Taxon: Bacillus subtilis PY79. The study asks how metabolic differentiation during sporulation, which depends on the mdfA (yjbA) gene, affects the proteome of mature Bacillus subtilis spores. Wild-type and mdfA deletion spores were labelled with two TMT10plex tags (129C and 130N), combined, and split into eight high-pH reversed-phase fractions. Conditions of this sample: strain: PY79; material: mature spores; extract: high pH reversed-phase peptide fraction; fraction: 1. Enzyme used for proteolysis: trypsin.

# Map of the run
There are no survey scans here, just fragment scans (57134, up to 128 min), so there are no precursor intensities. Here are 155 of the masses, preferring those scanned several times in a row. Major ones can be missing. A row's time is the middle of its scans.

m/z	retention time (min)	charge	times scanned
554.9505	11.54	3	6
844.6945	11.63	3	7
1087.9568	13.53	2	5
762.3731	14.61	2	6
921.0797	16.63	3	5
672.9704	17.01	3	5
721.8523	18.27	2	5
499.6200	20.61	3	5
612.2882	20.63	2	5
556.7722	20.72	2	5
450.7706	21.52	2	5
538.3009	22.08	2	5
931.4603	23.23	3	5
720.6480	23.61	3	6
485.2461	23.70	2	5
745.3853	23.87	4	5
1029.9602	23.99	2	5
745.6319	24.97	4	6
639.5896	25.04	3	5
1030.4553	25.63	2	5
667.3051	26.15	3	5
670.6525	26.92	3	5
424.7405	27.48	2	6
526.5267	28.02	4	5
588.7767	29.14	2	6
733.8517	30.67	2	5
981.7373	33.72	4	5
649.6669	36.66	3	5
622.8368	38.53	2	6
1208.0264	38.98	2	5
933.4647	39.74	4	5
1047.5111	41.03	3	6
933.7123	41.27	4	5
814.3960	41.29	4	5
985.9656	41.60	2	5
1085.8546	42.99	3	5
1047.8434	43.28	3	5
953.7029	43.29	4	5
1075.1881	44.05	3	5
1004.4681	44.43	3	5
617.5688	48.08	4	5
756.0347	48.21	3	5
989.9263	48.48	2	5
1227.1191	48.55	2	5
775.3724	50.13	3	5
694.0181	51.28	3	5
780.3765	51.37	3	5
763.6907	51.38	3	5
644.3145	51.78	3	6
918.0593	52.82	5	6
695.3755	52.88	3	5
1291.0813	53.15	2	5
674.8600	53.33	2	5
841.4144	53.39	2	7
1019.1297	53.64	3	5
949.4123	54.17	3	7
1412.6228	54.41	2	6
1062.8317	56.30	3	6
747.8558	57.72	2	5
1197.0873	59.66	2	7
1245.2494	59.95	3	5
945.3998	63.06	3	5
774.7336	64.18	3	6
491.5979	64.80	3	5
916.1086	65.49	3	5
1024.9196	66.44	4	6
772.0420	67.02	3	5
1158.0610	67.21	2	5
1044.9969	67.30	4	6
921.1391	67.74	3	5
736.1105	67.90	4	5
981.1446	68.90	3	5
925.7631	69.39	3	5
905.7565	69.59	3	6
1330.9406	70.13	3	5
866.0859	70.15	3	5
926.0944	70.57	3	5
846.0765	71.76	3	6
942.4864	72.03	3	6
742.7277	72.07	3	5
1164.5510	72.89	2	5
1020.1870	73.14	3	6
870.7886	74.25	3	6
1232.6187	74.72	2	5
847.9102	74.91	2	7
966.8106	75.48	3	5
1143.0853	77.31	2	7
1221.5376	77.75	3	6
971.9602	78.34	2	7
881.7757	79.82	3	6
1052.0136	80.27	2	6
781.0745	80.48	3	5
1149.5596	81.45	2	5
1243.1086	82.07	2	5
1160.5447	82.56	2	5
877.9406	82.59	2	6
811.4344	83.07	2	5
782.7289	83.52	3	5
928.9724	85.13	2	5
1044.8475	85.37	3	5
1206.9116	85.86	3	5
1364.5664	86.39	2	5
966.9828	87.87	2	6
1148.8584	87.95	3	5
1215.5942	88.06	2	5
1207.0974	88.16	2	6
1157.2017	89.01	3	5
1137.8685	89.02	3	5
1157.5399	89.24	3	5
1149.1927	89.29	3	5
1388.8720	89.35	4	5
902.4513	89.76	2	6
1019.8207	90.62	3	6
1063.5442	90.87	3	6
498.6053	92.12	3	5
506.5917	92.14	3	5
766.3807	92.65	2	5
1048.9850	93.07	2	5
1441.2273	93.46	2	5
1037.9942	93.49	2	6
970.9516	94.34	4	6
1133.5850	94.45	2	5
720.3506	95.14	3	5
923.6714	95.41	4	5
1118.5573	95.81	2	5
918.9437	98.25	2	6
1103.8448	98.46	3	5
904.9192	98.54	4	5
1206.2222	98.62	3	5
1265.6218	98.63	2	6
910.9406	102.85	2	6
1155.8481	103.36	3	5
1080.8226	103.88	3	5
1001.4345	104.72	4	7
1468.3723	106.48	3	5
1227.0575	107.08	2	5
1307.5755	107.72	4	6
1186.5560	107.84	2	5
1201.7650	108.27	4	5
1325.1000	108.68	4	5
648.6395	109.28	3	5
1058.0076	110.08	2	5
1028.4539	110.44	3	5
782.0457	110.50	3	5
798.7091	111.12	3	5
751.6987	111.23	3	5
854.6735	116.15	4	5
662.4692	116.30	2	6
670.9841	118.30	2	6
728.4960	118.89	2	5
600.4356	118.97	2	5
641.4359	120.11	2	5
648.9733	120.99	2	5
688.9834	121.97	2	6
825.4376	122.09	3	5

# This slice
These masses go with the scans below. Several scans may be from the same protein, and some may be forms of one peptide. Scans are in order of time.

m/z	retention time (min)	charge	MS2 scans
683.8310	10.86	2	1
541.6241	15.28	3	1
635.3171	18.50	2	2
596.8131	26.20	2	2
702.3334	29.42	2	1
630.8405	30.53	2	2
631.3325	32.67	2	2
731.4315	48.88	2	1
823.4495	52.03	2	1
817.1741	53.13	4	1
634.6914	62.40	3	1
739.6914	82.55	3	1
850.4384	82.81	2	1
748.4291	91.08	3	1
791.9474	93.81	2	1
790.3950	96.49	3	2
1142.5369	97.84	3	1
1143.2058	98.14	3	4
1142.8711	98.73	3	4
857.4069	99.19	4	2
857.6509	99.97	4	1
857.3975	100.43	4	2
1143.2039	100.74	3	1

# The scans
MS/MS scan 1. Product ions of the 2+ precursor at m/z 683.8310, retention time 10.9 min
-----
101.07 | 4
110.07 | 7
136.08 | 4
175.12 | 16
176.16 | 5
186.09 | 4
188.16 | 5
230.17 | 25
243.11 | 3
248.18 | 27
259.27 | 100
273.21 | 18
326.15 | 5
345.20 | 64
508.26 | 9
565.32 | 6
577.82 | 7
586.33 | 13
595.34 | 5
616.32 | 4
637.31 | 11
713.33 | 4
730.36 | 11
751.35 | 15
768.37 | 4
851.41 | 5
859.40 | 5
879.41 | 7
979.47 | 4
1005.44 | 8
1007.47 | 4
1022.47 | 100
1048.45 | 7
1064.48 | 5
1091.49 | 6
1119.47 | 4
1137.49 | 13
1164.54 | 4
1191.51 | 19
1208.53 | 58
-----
Annotation: y(8) 1022.47, b(1) 345.20, intact tag 230.17, y(1) 175.12, b(4) 751.35, y(6) 730.36, b(3) 637.31, b(2) 508.26, y(8)-NH3 1005.44, b(5) 879.41, y(7) 859.40, b(7) 1064.48, a(5) 851.41, b(6) 1007.47, y(5) 616.32, imm Q 101.07, y(6)-NH3 713.33, a(6) 979.47, imm Y 136.08, int. QG 186.09, int. NQ 243.11
Hits:
1. (+229.16)-N(+0.98)YENQQGQR (high)
From: Single-stranded DNA-binding protein A (ssbA, P37455)

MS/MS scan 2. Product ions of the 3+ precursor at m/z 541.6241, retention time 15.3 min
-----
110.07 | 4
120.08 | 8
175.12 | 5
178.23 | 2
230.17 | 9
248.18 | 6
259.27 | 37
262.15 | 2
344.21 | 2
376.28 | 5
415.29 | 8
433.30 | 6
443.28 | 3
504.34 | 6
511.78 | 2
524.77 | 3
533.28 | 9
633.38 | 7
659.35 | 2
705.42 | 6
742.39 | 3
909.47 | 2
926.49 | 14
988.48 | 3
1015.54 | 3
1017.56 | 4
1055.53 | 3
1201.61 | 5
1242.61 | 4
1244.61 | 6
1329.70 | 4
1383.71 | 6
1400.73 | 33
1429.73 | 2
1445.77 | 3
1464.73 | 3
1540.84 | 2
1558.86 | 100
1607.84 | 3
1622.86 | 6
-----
Annotation: b(6)-CH4SO 926.49, intact tag 230.17, a(2) 415.29, y(4) 633.38, p 1622.86, y(3) 504.34, y(2) 433.30, y(1) 376.28, b(2) 443.28, y(7)-H2O 1015.54, b(1) 344.21
Hits:
1. (+229.16)-NVM(+15.99)REDEAGK(+229.16) (fairly high)
From: Glutamyl-tRNA(Gln) amidotransferase subunit C (gatC, O06492)

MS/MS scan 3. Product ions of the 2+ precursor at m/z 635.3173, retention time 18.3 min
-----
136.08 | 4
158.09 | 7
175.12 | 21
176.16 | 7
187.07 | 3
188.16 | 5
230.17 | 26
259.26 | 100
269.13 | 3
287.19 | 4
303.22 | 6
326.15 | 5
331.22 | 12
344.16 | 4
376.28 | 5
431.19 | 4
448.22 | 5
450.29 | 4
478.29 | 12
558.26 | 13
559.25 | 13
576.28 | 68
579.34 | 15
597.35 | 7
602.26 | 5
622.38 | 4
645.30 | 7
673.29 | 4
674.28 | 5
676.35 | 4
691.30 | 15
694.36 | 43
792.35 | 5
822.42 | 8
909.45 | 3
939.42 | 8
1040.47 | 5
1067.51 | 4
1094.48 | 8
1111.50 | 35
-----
Annotation: y(5) 576.28, b(4) 694.36, intact tag 230.17, y(1) 175.12, y(6) 691.30, b(3) 579.34, y(5)-NH3 559.25, y(5)-H2O 558.26, b(2) 478.29, b(1) 331.22, y(8) 939.42, b(5) 822.42, y(1)-NH3 158.09, a(1) 303.22, y(4) 448.22, y(6)-NH3 674.28, y(7) 792.35, y(4)-NH3 431.19, y(6)-H2O 673.29, y(3)-NH3 344.16, b(4)-H2O 676.35, a(2) 450.29, b(6) 909.45, int. GE 187.07
Hits:
1. (+229.16)-TFTN(+0.98)QSGER (high)
From: Single-stranded DNA-binding protein A (ssbA, P37455)

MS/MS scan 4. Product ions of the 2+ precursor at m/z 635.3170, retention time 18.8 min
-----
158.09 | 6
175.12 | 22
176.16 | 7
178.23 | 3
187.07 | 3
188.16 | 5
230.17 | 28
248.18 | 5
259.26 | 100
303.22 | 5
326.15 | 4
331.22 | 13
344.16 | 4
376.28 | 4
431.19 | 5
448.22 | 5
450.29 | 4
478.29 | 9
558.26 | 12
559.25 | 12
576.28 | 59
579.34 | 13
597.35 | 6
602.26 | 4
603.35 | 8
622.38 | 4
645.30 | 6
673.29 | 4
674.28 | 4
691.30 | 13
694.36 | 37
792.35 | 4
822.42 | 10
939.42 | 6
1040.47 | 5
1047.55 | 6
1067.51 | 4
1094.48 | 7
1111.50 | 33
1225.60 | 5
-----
Same precursor as scan 3. Recurring here: scan 3's b(4), b(5), y(1), y(4), y(5), y(6), y(7) and y(8).
Annotation: y(5) 576.28, b(4) 694.36, intact tag 230.17, y(1) 175.12, b(3) 579.34, y(6) 691.30, b(1) 331.22, y(5)-NH3 559.25, y(5)-H2O 558.26, b(5) 822.42, b(2) 478.29, y(8) 939.42, y(1)-NH3 158.09, y(4)-NH3 431.19, a(1) 303.22, y(4) 448.22, y(7) 792.35, y(6)-H2O 673.29, a(2) 450.29, y(3)-NH3 344.16, y(6)-NH3 674.28, int. GE 187.07
Hits:
1. (+229.16)-TFTN(+0.98)QSGER (high)
From: Single-stranded DNA-binding protein A (ssbA, P37455)

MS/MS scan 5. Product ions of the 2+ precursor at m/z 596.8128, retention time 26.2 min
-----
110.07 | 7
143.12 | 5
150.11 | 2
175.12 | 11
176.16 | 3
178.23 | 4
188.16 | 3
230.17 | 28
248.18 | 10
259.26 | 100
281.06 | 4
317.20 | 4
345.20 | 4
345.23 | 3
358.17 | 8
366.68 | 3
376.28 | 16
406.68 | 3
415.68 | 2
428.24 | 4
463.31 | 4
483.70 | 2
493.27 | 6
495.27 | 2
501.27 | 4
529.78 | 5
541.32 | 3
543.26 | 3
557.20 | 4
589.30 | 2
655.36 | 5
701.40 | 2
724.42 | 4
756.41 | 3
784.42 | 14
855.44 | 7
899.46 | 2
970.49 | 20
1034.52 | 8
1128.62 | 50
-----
Annotation: intact tag 230.17, y(1) 175.12, b(6)-CH4SO 855.44, b(4)-CH4SO 655.36, a(1) 317.20, b(1) 345.20, b(2)-CH4SO 428.24, y(3) 345.23, b(3)-CH4SO 541.32, y(6) 701.40
Hits:
1. (+229.16)-DM(+15.99)LNEAVR (fairly high)
From: 2-succinyl-5-enolpyruvyl-6-hydroxy-3-cyclohexene-1-carboxylate synthase (menD, P23970)

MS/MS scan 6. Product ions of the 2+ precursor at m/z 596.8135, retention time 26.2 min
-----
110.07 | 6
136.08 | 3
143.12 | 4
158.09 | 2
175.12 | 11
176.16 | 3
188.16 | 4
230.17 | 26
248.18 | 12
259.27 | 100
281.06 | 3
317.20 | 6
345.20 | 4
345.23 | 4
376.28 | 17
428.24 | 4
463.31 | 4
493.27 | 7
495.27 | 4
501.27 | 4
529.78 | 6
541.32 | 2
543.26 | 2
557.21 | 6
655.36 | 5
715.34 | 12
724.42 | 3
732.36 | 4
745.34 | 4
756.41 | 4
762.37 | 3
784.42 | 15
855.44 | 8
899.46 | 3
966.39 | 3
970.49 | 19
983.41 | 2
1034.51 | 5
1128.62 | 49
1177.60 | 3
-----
The same precursor as scan 5 and at about the same time. The peaks in common include scan 5's b(1), y(1) and y(3).
Annotation: intact tag 230.17, y(1) 175.12, b(6)-CH4SO 855.44, a(1) 317.20, b(4)-CH4SO 655.36, b(1) 345.20, y(3) 345.23, b(2)-CH4SO 428.24, b(3)-CH4SO 541.32, y(1)-NH3 158.09
Hits:
1. (+229.16)-DM(+15.99)LNEAVR (fairly high)
From: 2-succinyl-5-enolpyruvyl-6-hydroxy-3-cyclohexene-1-carboxylate synthase (menD, P23970)

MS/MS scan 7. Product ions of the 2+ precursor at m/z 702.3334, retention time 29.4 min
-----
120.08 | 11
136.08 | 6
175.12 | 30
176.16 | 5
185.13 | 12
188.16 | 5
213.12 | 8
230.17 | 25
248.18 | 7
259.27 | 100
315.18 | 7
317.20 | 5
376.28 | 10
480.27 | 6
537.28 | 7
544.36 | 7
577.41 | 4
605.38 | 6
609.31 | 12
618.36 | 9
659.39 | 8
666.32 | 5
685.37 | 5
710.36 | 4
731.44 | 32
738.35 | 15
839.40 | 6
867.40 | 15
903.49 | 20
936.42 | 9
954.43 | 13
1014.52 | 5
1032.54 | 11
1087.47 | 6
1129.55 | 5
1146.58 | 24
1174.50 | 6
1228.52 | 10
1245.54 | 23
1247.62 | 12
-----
Annotation: y(1) 175.12, intact tag 230.17, b(5) 867.40, b(4) 738.35, b(6) 954.43, b(3) 609.31, imm F 120.08, b(6)-H2O 936.42, y(4) 537.28, a(5) 839.40, y(8) 1087.47, b(2) 480.27, imm Y 136.08, y(5) 666.32, b(1) 317.20, a(4) 710.36
Hits:
1. (+229.16)-SYEEESFQR (high)
From: Major intracellular serine protease (isp, P11018)

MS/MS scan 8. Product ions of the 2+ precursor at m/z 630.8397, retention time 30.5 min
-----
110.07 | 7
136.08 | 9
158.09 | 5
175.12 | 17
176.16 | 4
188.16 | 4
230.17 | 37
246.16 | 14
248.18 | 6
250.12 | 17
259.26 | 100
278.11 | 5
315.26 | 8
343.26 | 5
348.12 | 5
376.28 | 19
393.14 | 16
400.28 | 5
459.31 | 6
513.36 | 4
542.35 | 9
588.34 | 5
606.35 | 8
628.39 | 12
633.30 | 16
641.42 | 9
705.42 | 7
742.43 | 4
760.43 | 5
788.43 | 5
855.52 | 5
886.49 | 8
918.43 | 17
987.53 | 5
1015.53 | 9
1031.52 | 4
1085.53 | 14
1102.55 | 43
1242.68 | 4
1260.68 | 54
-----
Annotation: p 1260.68, intact tag 230.17, y(1) 175.12, y(9) 918.43, y(6) 633.30, y(2) 246.16, b(4) 628.39, b(8) 1015.53, a(1) 315.26, b(7) 886.49, b(1) 343.26, b(2) 400.28, y(1)-NH3 158.09, a(8) 987.53, b(5) 742.43, b(3) 513.36
Hits:
1. (+229.16)-IGIDNSGEAR (high)
From: Putative 3-methyladenine DNA glycosylase (yxlJ, P94378)

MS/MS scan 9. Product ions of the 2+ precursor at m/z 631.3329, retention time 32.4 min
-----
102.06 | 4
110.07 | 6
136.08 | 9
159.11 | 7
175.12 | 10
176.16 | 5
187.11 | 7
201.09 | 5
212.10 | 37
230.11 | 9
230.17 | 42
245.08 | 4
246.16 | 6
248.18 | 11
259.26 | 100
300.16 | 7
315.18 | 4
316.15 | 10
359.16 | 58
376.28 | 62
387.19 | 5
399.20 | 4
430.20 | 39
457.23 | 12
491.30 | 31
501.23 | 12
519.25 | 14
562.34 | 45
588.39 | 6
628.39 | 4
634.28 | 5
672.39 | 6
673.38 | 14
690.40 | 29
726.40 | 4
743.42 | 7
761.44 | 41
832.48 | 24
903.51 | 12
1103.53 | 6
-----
Relative to scan 8, the neutral mass is about 0.99 Da heavier. Recurring here: that scan's b(4), y(1) and y(2). Shifted by that mass: that scan's b(5) to 743.42, y(6) to 634.28.
Annotation: intact tag 230.17, y(5) 519.25, y(1) 175.12, b(5) 743.42, y(2) 246.16, y(6) 634.28, b(4) 628.39, imm E 102.06
Hits:
1. (+229.16)-IGIDN(+0.98)SGEAR (medium)
From: Putative 3-methyladenine DNA glycosylase (yxlJ, P94378), if the peptide is right

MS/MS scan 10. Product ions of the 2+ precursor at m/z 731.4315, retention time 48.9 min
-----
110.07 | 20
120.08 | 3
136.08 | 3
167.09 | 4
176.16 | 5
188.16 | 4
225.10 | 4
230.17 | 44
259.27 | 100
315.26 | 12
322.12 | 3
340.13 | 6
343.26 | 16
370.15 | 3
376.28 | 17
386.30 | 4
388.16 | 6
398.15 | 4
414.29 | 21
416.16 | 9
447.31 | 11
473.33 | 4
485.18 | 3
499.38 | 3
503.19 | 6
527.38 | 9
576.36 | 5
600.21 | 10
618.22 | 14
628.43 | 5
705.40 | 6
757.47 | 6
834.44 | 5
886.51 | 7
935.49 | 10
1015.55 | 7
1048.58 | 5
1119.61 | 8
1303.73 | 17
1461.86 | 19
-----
Annotation: intact tag 230.17, b(2) 414.29, p 1461.86, y(1) 376.28, b(1) 343.26, a(1) 315.26, y(2) 447.31, y(6) 935.49, b(3) 527.38, y(8) 1119.61, b(7) 1015.55, b(6) 886.51, b(5) 757.47, y(4) 705.40, y(3) 576.36, y(7) 1048.58, b(4) 628.43, y(5) 834.44, a(2) 386.30, a(3) 499.38
Hits:
1. (+229.16)-LAITEEEAK(+229.16) (high)
From: Glutamyl-tRNA(Gln) amidotransferase subunit C (gatC, O06492)

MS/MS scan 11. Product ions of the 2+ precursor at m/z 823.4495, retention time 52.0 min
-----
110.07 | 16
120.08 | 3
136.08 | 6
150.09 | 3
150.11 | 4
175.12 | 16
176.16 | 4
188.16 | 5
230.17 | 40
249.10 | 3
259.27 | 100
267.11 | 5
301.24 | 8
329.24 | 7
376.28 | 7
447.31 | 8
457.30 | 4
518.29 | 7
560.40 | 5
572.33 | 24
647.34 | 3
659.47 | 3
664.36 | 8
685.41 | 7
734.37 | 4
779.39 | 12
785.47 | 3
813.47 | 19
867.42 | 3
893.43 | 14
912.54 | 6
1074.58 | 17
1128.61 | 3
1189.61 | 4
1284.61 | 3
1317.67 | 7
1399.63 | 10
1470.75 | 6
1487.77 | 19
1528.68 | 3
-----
Annotation: intact tag 230.17, b(3) 572.33, b(5) 813.47, y(9) 1074.58, y(1) 175.12, a(1) 301.24, b(4) 685.41, b(1) 329.24, y(11) 1317.67, y(4) 518.29, b(6) 912.54, b(2) 457.30, y(6) 734.37, y(10) 1189.61, y(5) 647.34, b(8) 1128.61, a(5) 785.47
Hits:
1. (+229.16)-VQDLQVSETIER (high)
From: 2-C-methyl-D-erythritol 4-phosphate cytidylyltransferase (ispD, Q06755)

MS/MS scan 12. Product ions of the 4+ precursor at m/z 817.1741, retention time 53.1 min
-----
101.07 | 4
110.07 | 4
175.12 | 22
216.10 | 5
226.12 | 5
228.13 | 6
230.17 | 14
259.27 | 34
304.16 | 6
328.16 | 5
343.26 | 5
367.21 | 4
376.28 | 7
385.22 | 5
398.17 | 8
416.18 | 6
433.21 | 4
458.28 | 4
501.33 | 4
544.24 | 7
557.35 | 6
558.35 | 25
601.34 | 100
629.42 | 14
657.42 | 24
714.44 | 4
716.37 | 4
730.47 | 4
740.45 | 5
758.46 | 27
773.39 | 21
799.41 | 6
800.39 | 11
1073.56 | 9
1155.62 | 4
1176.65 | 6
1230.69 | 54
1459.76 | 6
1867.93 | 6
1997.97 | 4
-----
Annotation: y(8) 1230.69, b(6) 758.46, b(4) 558.35, b(5) 657.42, y(1) 175.12, a(5) 629.42, intact tag 230.17, int. PQGD 398.17, y(2) 304.16, y(3)-NH3 416.18, y(10) 1459.76, b(1) 343.26, b(6)-H2O 740.45, int. TGG 216.10, a(6) 730.47, imm Q 101.07, imm H 110.07, y(15) 1997.97, y(3) 433.21, b(3) 501.33, b(10) 1155.62
Hits:
1. (+229.16)-LTGGVTPQGDLEGNTHNDPK(+229.16)TELEER (fairly high)
From: Small, acid-soluble spore protein L (sspL, Q7WY66)

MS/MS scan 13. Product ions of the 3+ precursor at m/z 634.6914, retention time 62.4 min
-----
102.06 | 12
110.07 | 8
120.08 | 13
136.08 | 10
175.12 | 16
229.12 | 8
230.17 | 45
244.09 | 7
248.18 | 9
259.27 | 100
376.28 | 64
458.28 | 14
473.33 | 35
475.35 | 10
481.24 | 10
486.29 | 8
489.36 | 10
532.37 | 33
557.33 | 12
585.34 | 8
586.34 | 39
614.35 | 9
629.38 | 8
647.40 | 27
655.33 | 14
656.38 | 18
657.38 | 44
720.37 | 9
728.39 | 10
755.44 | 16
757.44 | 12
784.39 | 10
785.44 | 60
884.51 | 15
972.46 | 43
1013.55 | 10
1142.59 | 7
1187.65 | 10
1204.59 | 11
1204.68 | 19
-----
Annotation: y(1) 376.28, b(5) 785.44, intact tag 230.17, b(4) 657.38, b(3) 586.34, y(3) 532.37, y(4) 647.40, b(6) 884.51, b(2) 458.28, imm E 102.06, a(5) 757.44, y(2) 475.35, b(7) 1013.55, y(9)-H2O++ 614.35, int. VE 229.12, y(4)-H2O 629.38, b(8) 1142.59, int. DQ 244.09
Hits:
1. (+229.16)-IDQAQVEELDGVK(+229.16) (high)
From: PTS system sucrose-specific EIIBC component (sacP, P05306)
Looks chimeric with: (+229.16)-AQGAGNEDIVAIVM(+15.99)DR (3+), giving y(1) 175.12, b(3) 486.29, b(4) 557.33, y(6) 720.37, b(6) 728.39, b(8) 972.46

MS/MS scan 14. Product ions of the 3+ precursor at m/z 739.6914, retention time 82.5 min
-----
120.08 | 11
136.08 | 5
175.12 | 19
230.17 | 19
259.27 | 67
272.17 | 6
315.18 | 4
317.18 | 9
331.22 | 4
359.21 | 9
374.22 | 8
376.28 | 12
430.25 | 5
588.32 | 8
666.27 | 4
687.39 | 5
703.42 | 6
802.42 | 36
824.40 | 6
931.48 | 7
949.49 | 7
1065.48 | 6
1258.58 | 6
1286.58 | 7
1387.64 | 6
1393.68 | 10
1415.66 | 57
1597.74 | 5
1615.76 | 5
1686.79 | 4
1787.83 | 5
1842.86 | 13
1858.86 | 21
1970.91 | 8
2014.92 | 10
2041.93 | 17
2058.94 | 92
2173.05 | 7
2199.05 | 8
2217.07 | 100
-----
Annotation: p 2217.07, y(16) 1858.86, y(1) 175.12, intact tag 230.17, imm F 120.08, b(1) 359.21, imm Y 136.08, a(1) 331.22
Hits:
1. (+229.16)-EVYGSNFC(+57.02)DIAVTLDER (low)
2. (+229.16)-HQDAQETQMTRADTAER (very low)
More than one peptide fits the precursor and some of the fragments.
From: N-acetyl-gamma-glutamyl-phosphate reductase (argC, P23715), if the peptide is right

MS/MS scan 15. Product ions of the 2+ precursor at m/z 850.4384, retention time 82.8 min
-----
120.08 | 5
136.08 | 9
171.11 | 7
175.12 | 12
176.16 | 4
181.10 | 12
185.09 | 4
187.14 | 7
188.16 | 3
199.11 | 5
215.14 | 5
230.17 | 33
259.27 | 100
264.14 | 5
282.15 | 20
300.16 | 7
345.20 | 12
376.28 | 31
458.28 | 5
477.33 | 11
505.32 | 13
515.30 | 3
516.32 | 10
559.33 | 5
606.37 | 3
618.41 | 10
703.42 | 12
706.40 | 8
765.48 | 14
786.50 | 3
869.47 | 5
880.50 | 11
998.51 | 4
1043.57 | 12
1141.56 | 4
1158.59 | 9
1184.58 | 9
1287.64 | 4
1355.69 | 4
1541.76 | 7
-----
Annotation: intact tag 230.17, y(1) 175.12, b(1) 345.20, y(4) 516.32, b(8) 1184.58, imm Y 136.08, b(4) 706.40, int. ADL 300.16, b(3) 559.33, imm F 120.08, b(2) 458.28, b(5) 869.47, b(6) 998.51, y(11) 1355.69, y(9) 1141.56
Hits:
1. (+229.16)-DLTFYEADLLDR (high)
From: UDP-glucose 4-epimerase (galE, P55180)

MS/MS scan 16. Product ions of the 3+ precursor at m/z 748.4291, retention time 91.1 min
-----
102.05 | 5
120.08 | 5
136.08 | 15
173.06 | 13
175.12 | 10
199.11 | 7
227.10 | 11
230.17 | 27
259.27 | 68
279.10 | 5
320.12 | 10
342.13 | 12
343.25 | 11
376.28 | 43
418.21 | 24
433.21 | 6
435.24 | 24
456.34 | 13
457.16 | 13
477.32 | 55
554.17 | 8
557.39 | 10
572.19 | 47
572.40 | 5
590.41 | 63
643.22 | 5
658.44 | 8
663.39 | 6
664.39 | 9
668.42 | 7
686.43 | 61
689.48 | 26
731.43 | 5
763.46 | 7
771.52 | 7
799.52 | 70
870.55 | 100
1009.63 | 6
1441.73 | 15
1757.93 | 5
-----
Annotation: b(6) 870.55, b(5) 799.52, y(3) 590.41, b(4) 686.43, y(2) 477.32, int. PEDDD 572.19, y(1) 376.28, intact tag 230.17, y(4) 689.48, b(11) 1441.73, b(2) 456.34, int. PEDD 457.16, int. PED 342.13, b(1) 343.25, int. PE 227.10, b(3) 557.39, a(4) 658.44, a(5) 771.52, int. PE-CO 199.11, b(4)-H2O 668.42, y(3)-H2O 572.40, imm E 102.05
Hits:
1. (+229.16)-IITELAPEDDDLVLTK(+229.16) (high)
From: Isochorismatase (dhbB, P45743)

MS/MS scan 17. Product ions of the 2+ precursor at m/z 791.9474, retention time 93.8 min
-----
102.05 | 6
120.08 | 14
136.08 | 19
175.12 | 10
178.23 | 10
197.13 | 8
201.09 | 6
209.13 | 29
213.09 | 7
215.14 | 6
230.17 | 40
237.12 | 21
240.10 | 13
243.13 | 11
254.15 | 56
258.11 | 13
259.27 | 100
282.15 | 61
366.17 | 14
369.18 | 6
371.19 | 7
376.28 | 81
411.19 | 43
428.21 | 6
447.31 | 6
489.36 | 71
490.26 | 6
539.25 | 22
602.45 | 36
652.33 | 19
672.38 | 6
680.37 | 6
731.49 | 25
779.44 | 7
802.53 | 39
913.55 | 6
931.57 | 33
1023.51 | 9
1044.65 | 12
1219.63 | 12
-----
Annotation: y(1) 376.28, b(1) 411.19, intact tag 230.17, y(6) 931.57, b(3) 539.25, b(4) 652.33, y(7) 1044.65, b(7) 1023.51, y(2) 447.31, imm E 102.05, y(6)-H2O 913.55
Hits:
1. (+229.16)-T(+79.97)GALLEEIAK(+229.16) (medium)
From: ABC transporter (urtD, A0A0C3J9B4), if the peptide is right

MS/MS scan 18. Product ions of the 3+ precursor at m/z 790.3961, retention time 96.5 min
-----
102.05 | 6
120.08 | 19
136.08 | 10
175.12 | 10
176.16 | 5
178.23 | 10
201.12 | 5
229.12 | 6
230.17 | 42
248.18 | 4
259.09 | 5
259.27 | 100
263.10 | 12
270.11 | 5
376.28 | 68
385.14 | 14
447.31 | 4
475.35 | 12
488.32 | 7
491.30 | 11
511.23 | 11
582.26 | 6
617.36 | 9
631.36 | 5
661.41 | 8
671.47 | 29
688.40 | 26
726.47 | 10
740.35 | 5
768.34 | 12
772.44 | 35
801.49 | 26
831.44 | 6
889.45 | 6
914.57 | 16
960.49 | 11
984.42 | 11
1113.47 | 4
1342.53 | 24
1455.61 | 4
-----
Annotation: intact tag 230.17, y(7) 801.49, y(6) 688.40, b(9) 1342.53, y(8) 914.57, y(1) 175.12, y(5) 617.36, y(4) 488.32, imm E 102.05, b(10) 1455.61
Hits:
1. (+229.16)-QDAWSEENDLLLAETVLR, carrying a potassium ion in place of a proton (+37.956 Da) at an undetermined site (fairly high)
From: Prespore-specific transcriptional regulator RsfA (rsfA, P39650)

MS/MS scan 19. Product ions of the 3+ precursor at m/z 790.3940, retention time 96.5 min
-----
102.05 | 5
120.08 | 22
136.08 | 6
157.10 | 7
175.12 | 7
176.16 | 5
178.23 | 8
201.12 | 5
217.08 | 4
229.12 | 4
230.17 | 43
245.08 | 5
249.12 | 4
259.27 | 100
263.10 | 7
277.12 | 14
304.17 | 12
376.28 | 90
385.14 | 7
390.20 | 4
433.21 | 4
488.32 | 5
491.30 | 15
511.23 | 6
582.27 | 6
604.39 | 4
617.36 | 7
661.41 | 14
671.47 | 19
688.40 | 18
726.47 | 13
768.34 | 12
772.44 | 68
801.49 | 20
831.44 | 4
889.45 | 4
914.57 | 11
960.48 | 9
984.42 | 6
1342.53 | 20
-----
Annotation: intact tag 230.17, y(7) 801.49, y(6) 688.40, y(8) 914.57, y(5) 617.36, y(1) 175.12, imm E 102.05, y(4) 488.32
Hits:
1. (+229.16)-QDAWSEENDLLLAETVLR with a potassium ion in place of a proton (+37.956 Da) (unlocalised) (low)
From: Prespore-specific transcriptional regulator RsfA (rsfA, P39650), if the peptide is right

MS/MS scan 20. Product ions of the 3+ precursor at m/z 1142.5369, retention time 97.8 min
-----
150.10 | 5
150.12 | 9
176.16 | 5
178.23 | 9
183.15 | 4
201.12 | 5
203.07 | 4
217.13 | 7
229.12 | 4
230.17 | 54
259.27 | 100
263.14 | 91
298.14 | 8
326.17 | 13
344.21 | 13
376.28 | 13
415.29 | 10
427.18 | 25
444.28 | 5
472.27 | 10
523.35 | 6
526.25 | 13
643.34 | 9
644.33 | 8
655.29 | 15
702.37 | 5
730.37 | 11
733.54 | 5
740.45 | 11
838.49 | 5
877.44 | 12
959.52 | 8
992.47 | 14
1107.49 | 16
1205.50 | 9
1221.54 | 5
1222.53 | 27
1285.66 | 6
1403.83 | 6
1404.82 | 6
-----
Annotation: y(2) 263.14, intact tag 230.17, int. PID 326.17, b(1) 344.21, b(6) 877.44, b(5) 730.37, b(2) 472.27, b(4) 643.34, a(2) 444.28, b(9) 1221.54, a(5) 702.37
Hits:
1. (+229.16)-NQGNSFNDDPFANDGK(+229.16)PIDISDDDLPF (fairly high)
From: Single-stranded DNA-binding protein A (ssbA, P37455)

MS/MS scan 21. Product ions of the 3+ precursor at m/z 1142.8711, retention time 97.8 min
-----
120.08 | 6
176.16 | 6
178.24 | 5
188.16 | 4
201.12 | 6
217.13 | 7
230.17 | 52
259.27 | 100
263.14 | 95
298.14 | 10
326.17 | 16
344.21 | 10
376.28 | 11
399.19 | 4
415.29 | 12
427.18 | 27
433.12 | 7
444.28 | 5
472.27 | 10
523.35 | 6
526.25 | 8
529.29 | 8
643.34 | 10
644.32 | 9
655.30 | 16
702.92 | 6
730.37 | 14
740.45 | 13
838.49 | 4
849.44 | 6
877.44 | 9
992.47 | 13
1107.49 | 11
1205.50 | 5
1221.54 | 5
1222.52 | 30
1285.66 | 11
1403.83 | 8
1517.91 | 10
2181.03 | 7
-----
Relative to scan 20, the neutral mass is about 1.00 Da heavier. Shared peaks include that scan's b(1), b(2), b(4), b(5), b(6) and y(2). Shifted by that mass: that scan's b(9) to 1222.52.
Annotation: y(2) 263.14, intact tag 230.17, b(9) 1222.52, int. PID 326.17, b(5) 730.37, b(7) 992.47, b(8) 1107.49, b(1) 344.21, b(2) 472.27, b(4) 643.34, b(6) 877.44, b(3) 529.29, b(16) 2181.03, int. SDDD 433.12, a(6) 849.44, imm F 120.08, b(9)-NH3 1205.50, a(2) 444.28
Hits:
1. (+229.16)-NQGNSFN(+0.98)DDPFANDGK(+229.16)PIDISDDDLPF (fairly high)
From: Single-stranded DNA-binding protein A (ssbA, P37455)

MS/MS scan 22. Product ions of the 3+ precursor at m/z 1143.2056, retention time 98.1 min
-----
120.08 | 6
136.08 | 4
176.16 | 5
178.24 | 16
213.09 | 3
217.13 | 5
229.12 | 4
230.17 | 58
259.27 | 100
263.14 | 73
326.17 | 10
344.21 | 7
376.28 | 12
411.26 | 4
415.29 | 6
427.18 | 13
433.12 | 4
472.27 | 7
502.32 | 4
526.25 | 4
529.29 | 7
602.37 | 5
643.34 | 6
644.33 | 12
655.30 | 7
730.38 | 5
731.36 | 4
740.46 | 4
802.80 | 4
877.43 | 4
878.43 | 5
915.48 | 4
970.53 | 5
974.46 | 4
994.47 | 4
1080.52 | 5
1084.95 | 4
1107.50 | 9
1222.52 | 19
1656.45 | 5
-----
Annotation: y(2) 263.14, intact tag 230.17, b(9) 1222.52, b(4) 644.33, int. PID 326.17, b(8) 1107.50, b(1) 344.21, b(3) 529.29, b(2) 472.27, imm F 120.08, b(6) 878.43, b(7)-H2O 974.46, int. SDDD 433.12, b(5) 731.36
Hits:
1. (+229.16)-NQGN(+0.98)SFNDDPFANDGK(+229.16)PIDISDDDLPF as its M+1 isotope (medium)
2. (+229.16)-NQGNSFN(+0.98)DDPFAN(+0.98)DGK(+229.16)PIDISDDDLPF (very low)
From: Single-stranded DNA-binding protein A (ssbA, P37455)

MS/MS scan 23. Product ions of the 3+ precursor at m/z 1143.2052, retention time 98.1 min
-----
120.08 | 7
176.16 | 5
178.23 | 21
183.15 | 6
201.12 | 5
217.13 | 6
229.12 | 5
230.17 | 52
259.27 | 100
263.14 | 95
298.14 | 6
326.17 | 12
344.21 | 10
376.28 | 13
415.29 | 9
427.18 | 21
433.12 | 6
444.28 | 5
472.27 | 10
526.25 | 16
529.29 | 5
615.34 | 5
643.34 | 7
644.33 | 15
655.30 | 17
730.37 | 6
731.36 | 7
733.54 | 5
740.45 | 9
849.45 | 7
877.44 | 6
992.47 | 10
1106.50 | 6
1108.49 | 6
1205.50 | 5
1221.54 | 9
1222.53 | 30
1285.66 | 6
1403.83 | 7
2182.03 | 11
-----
Annotation: y(2) 263.14, intact tag 230.17, int. PID 326.17, b(1) 344.21, b(7) 992.47, b(2) 472.27, b(4) 643.34, a(6) 849.45, imm F 120.08, b(5) 730.37, int. SDDD 433.12, b(6) 877.44, b(9)-NH3 1205.50, b(3) 529.29, a(2) 444.28, a(4) 615.34
Hits:
1. (+229.16)-NQGNSFN(+0.98)DDPFANDGK(+229.16)PIDISDDDLPF as its M+1 isotope (medium)
2. (+229.16)-NQGNSFNDDPFAN(+0.98)DGK(+229.16)PIDISDDDLPF as its M+1 isotope (very low)
3. (+229.16)-NQGNSFN(+0.98)DDPFAN(+0.98)DGK(+229.16)PIDISDDDLPF (very low)
The 1 Da shift has two readings: isotope or deamidation.
From: Single-stranded DNA-binding protein A (ssbA, P37455)

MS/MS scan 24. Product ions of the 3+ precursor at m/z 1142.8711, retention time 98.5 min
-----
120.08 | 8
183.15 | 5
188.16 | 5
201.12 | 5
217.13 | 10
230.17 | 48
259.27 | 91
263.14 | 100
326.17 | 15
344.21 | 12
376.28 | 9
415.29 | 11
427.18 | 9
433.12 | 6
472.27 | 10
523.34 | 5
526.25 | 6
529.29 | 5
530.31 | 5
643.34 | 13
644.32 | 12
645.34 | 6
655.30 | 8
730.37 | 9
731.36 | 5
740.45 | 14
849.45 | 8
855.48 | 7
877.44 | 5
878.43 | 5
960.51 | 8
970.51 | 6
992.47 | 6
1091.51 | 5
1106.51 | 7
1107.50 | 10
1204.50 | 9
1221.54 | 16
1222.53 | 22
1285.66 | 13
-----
The same precursor as scan 21. The peaks in common include that scan's b(3), b(4), b(5), b(6), b(7), b(8), b(9) and y(2).
Annotation: y(2) 263.14, intact tag 230.17, b(9) 1222.53, int. PID 326.17, b(4) 643.34, b(1) 344.21, b(8) 1107.50, b(2) 472.27, b(9)-H2O 1204.50, b(5) 730.37, imm F 120.08, a(6) 849.45, int. SDDD 433.12, b(7) 992.47, b(3) 529.29, int. DGK(+229.16) 530.31, b(6) 877.44
Hits:
1. (+229.16)-NQGNSFN(+0.98)DDPFANDGK(+229.16)PIDISDDDLPF (low)
2. (+229.16)-NQGNSFNDDPFAN(+0.98)DGK(+229.16)PIDISDDDLPF (very low)
3. (+229.16)-NQGN(+0.98)SFNDDPFANDGK(+229.16)PIDISDDDLPF (very low)
The doubt is over which residue is modified.
From: Single-stranded DNA-binding protein A (ssbA, P37455), if the peptide is right

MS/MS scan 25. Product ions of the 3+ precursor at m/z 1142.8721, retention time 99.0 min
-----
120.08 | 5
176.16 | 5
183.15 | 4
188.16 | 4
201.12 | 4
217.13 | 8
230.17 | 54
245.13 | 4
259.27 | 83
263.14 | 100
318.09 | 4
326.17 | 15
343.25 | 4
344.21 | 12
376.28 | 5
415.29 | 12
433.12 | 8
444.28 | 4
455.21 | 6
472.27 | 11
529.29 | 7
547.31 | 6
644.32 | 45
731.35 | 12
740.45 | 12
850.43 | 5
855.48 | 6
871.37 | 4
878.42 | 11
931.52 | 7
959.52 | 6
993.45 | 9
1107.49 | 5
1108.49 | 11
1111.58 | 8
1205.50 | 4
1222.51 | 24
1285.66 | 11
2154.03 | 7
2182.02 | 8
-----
The same precursor as scan 21. A modification may sit on another residue here, which would move the fragments between the two sites. Shared peaks include that scan's b(1), b(2), b(3), b(8), b(9) and y(2).
Annotation: y(2) 263.14, intact tag 230.17, b(4) 644.32, b(9) 1222.51, int. PID 326.17, int. GK(+229.16) 415.29, b(5) 731.35, b(1) 344.21, b(6) 878.42, b(2) 472.27, int. SDDD 433.12, b(3) 529.29, imm F 120.08, a(6) 850.43, b(8) 1107.49, b(9)-NH3 1205.50, int. IS 201.12, a(2) 444.28, int. SDD 318.09, y(2)-H2O 245.13
Hits:
1. (+229.16)-NQGN(+0.98)SFNDDPFANDGK(+229.16)PIDISDDDLPF (fairly high)
From: Single-stranded DNA-binding protein A (ssbA, P37455)

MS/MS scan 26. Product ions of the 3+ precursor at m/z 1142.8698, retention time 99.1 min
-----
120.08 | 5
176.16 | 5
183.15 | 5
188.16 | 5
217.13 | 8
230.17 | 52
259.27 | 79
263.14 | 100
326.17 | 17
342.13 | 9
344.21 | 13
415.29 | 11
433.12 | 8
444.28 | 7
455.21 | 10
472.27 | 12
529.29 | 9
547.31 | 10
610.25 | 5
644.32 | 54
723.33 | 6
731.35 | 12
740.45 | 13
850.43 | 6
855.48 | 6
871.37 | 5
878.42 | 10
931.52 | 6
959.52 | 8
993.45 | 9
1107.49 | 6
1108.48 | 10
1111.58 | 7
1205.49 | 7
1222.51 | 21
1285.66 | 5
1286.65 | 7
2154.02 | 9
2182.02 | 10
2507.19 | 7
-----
The same precursor as scan 21. A modification may sit on another residue here, which would move the fragments between the two sites. Recurring here: scan 21's b(1), b(2), b(3), b(8), b(9) and y(2).
Annotation: y(2) 263.14, b(4) 644.32, intact tag 230.17, b(9) 1222.51, int. PID 326.17, b(1) 344.21, b(5) 731.35, b(2) 472.27, int. GK(+229.16) 415.29, b(6) 878.42, b(3) 529.29, int. SDDD 433.12, a(2) 444.28, b(9)-NH3 1205.49, b(8) 1107.49, a(6) 850.43, imm F 120.08
Hits:
1. (+229.16)-NQGN(+0.98)SFNDDPFANDGK(+229.16)PIDISDDDLPF (fairly high)
From: Single-stranded DNA-binding protein A (ssbA, P37455)

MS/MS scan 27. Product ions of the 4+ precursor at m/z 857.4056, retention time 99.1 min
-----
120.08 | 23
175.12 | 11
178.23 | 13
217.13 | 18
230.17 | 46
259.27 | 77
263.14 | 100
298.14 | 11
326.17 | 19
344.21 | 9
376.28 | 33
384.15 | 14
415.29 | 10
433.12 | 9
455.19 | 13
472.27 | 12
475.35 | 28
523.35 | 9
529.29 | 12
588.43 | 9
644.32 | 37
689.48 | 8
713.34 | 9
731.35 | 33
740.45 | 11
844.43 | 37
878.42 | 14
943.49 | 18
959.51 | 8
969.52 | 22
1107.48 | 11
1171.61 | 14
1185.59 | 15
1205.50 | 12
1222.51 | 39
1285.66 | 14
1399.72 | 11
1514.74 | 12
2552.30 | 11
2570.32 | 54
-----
The same neutral mass as scan 25, in a different charge state and at about the same time. Recurring here: that scan's b(2), b(3), b(4), b(5), b(6), b(8), b(9) and y(2).
Annotation: y(2) 263.14, intact tag 230.17, b(9) 1222.51, b(4) 644.32, b(5) 731.35, imm F 120.08, int. PID 326.17, b(6) 878.42, b(3) 529.29, b(2) 472.27, b(9)-NH3 1205.50, b(8) 1107.48, int. SDDD 433.12, b(1) 344.21, b(5)-H2O 713.34
Hits:
1. (+229.16)-NQGN(+0.98)SFNDDPFANDGK(+229.16)PIDISDDDLPF (fairly high)
From: Single-stranded DNA-binding protein A (ssbA, P37455)

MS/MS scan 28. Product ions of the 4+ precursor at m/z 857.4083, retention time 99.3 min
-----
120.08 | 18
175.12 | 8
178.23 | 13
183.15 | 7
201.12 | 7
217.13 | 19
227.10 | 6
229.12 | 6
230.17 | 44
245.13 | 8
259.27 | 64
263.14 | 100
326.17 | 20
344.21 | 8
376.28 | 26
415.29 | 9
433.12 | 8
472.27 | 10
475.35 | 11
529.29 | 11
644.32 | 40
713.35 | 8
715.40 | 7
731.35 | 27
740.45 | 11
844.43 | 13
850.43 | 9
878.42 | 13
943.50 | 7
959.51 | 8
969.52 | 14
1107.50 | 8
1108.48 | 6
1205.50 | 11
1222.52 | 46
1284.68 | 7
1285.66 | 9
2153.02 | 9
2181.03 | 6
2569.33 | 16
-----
Same neutral mass as scan 25, at another charge and at about the same time. Recurring here: scan 25's b(2), b(3), b(4), b(5), b(6), b(8), b(9) and y(2).
Annotation: y(2) 263.14, b(9) 1222.52, intact tag 230.17, b(4) 644.32, b(5) 731.35, int. PID 326.17, imm F 120.08, b(6) 878.42, b(9)-NH3 1205.50, b(3) 529.29, b(2) 472.27, int. GK(+229.16) 415.29, a(6) 850.43, b(5)-H2O 713.35, b(1) 344.21, y(2)-H2O 245.13, b(8) 1107.50, int. SDDD 433.12, int. IS 201.12, b(16) 2181.03, int. ID 229.12
Hits:
1. (+229.16)-NQGN(+0.98)SFNDDPFANDGK(+229.16)PIDISDDDLPF (fairly high)
From: Single-stranded DNA-binding protein A (ssbA, P37455)

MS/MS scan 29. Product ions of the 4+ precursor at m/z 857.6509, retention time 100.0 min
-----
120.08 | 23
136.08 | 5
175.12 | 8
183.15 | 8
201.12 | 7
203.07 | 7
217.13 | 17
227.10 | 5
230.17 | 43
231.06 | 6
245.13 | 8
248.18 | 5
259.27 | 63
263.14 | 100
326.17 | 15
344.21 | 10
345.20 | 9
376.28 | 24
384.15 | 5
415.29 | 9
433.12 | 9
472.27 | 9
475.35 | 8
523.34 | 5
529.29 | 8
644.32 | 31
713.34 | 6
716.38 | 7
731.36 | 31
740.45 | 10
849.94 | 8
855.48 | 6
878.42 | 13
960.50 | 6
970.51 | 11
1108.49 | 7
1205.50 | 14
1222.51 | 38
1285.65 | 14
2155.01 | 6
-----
Relative to scan 28, the neutral mass is about 0.97 Da heavier. Recurring here: scan 28's b(1), b(2), b(3), b(4), b(5), b(6), b(9) and y(2).
Annotation: y(2) 263.14, intact tag 230.17, b(9) 1222.51, b(4) 644.32, b(5) 731.36, imm F 120.08, int. PID 326.17, b(9)-NH3 1205.50, b(6) 878.42, b(1) 344.21, int. GK(+229.16) 415.29, int. SDDD 433.12, b(2) 472.27, y(2)-H2O 245.13, b(3) 529.29, int. IS 201.12, int. N(+0.98)S 203.07, b(5)-H2O 713.34, int. DD 231.06
Hits:
1. (+229.16)-NQGN(+0.98)SFNDDPFAN(+0.98)DGK(+229.16)PIDISDDDLPF (medium)
2. (+229.16)-NQGN(+0.98)SFNDDPFANDGK(+229.16)PIDISDDDLPF as its M+1 isotope (very low)
3. (+229.16)-NQGN(+0.98)SFN(+0.98)DDPFANDGK(+229.16)PIDISDDDLPF (very low)
From: Single-stranded DNA-binding protein A (ssbA, P37455)

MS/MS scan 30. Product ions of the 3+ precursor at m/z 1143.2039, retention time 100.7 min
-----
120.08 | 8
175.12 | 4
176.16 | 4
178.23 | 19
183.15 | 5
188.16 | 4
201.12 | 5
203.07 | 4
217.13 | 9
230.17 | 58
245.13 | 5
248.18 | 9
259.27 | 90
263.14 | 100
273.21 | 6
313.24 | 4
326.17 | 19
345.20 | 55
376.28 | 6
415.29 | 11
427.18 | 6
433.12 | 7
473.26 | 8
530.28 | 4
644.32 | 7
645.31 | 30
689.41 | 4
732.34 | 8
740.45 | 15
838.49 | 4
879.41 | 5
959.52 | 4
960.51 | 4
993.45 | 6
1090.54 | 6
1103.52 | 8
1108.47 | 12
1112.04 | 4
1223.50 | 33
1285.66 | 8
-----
Compared with scan 28, this peptide measures about 0.99 Da heavier. The peaks in common include that scan's y(2). Moved by the same mass: that scan's b(1) to 345.20, b(2) to 473.26, b(3) to 530.28, b(4) to 645.31, b(5) to 732.34.
Annotation: y(2) 263.14, intact tag 230.17, b(1) 345.20, b(9) 1223.50, b(4) 645.31, int. PID 326.17, b(8) 1108.47, int. GK(+229.16) 415.29, b(2) 473.26, imm F 120.08, b(5) 732.34, int. SDDD 433.12, b(7) 993.45, int. IS 201.12, y(2)-H2O 245.13, b(6) 879.41, int. N(+0.98)S 203.07, b(3) 530.28
Hits:
1. (+229.16)-N(+0.98)QGN(+0.98)SFNDDPFANDGK(+229.16)PIDISDDDLPF (fairly high)
From: Single-stranded DNA-binding protein A (ssbA, P37455)

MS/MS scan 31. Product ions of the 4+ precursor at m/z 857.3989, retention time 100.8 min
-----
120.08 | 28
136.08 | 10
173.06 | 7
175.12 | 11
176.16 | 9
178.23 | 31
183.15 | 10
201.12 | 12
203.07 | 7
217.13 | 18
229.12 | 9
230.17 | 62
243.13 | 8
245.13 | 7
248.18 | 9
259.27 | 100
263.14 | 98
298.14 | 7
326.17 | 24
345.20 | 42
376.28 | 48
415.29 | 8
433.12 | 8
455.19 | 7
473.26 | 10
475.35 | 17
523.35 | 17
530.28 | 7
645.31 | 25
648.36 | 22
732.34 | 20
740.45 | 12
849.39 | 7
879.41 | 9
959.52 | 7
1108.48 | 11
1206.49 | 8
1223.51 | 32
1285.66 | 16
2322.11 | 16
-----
Relative to scan 30, the neutral mass is about 1.02 Da lighter. Recurring here: that scan's b(1), b(2), b(3) and y(2).
Annotation: y(2) 263.14, intact tag 230.17, b(1) 345.20, imm F 120.08, int. PID 326.17, b(2) 473.26, int. SDDD 433.12, y(2)-H2O 245.13, b(3) 530.28
Hits:
1. (+229.16)-N(+0.98)QGNSFNDDPFANDGK(+229.16)PIDISDDDLPF (low)
From: Single-stranded DNA-binding protein A (ssbA, P37455), if the peptide is right

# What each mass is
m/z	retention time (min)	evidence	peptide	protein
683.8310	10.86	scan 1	(+229.16)-N(+0.98)YENQQGQR	ssbA
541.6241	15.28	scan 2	(+229.16)-NVM(+15.99)REDEAGK(+229.16)	gatC
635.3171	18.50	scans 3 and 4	(+229.16)-TFTN(+0.98)QSGER	ssbA
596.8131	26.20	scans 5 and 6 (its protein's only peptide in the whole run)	(+229.16)-DM(+15.99)LNEAVR	menD (rests on one peptide)
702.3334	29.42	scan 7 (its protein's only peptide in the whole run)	(+229.16)-SYEEESFQR	isp (rests on one peptide)
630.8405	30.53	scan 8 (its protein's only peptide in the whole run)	(+229.16)-IGIDNSGEAR	yxlJ (rests on one peptide)
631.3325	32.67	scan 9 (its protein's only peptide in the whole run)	(+229.16)-IGIDN(+0.98)SGEAR (uncertain)	yxlJ, if the peptide is right (rests on one peptide)
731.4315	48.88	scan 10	(+229.16)-LAITEEEAK(+229.16)	gatC
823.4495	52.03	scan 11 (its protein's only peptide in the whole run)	(+229.16)-VQDLQVSETIER	ispD (rests on one peptide)
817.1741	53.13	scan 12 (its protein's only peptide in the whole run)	(+229.16)-LTGGVTPQGDLEGNTHNDPK(+229.16)TELEER	sspL (rests on one peptide)
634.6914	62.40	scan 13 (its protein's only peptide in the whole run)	(+229.16)-IDQAQVEELDGVK(+229.16)	sacP (rests on one peptide)
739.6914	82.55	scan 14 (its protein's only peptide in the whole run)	(+229.16)-EVYGSNFC(+57.02)DIAVTLDER (only a guess)	argC, if the peptide is right (rests on one peptide)
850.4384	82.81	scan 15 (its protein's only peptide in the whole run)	(+229.16)-DLTFYEADLLDR	galE (rests on one peptide)
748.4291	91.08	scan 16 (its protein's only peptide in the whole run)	(+229.16)-IITELAPEDDDLVLTK(+229.16)	dhbB (rests on one peptide)
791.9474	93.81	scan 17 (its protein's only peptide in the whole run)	(+229.16)-T(+79.97)GALLEEIAK(+229.16) (uncertain)	urtD, if the peptide is right (rests on one peptide)
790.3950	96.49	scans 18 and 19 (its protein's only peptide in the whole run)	(+229.16)-QDAWSEENDLLLAETVLR plus a potassium ion in place of a proton (+37.956 Da), site not determined	rsfA (rests on one peptide)
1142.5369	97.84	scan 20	(+229.16)-NQGNSFNDDPFANDGK(+229.16)PIDISDDDLPF	ssbA
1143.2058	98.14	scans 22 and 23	(+229.16)-NQGN(+0.98)SFNDDPFANDGK(+229.16)PIDISDDDLPF as its M+1 isotope (modification uncertain)	ssbA
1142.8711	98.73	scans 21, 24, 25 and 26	(+229.16)-NQGNSFN(+0.98)DDPFANDGK(+229.16)PIDISDDDLPF	ssbA
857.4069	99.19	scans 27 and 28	(+229.16)-NQGN(+0.98)SFNDDPFANDGK(+229.16)PIDISDDDLPF	ssbA
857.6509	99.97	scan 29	(+229.16)-NQGN(+0.98)SFNDDPFAN(+0.98)DGK(+229.16)PIDISDDDLPF (modification uncertain)	ssbA
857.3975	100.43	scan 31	(+229.16)-N(+0.98)QGNSFNDDPFANDGK(+229.16)PIDISDDDLPF (uncertain)	ssbA, if the peptide is right
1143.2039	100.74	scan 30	(+229.16)-N(+0.98)QGN(+0.98)SFNDDPFANDGK(+229.16)PIDISDDDLPF	ssbA

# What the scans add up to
- Scans 1, 3, 4, 20, 21, 22, 23, 25, 26, 27, 28, 29 and 30: 3 peptides of Single-stranded DNA-binding protein A (ssbA, P37455). These scans cover residues 36-44, 81-89 and 146-172 of its 172 residues. Scans 24 and 31 may belong here too.
- Scans 2 and 10: 2 peptides of Glutamyl-tRNA(Gln) amidotransferase subunit C (gatC, O06492). These scans cover residues 18-26 and 61-70 of its 96 residues.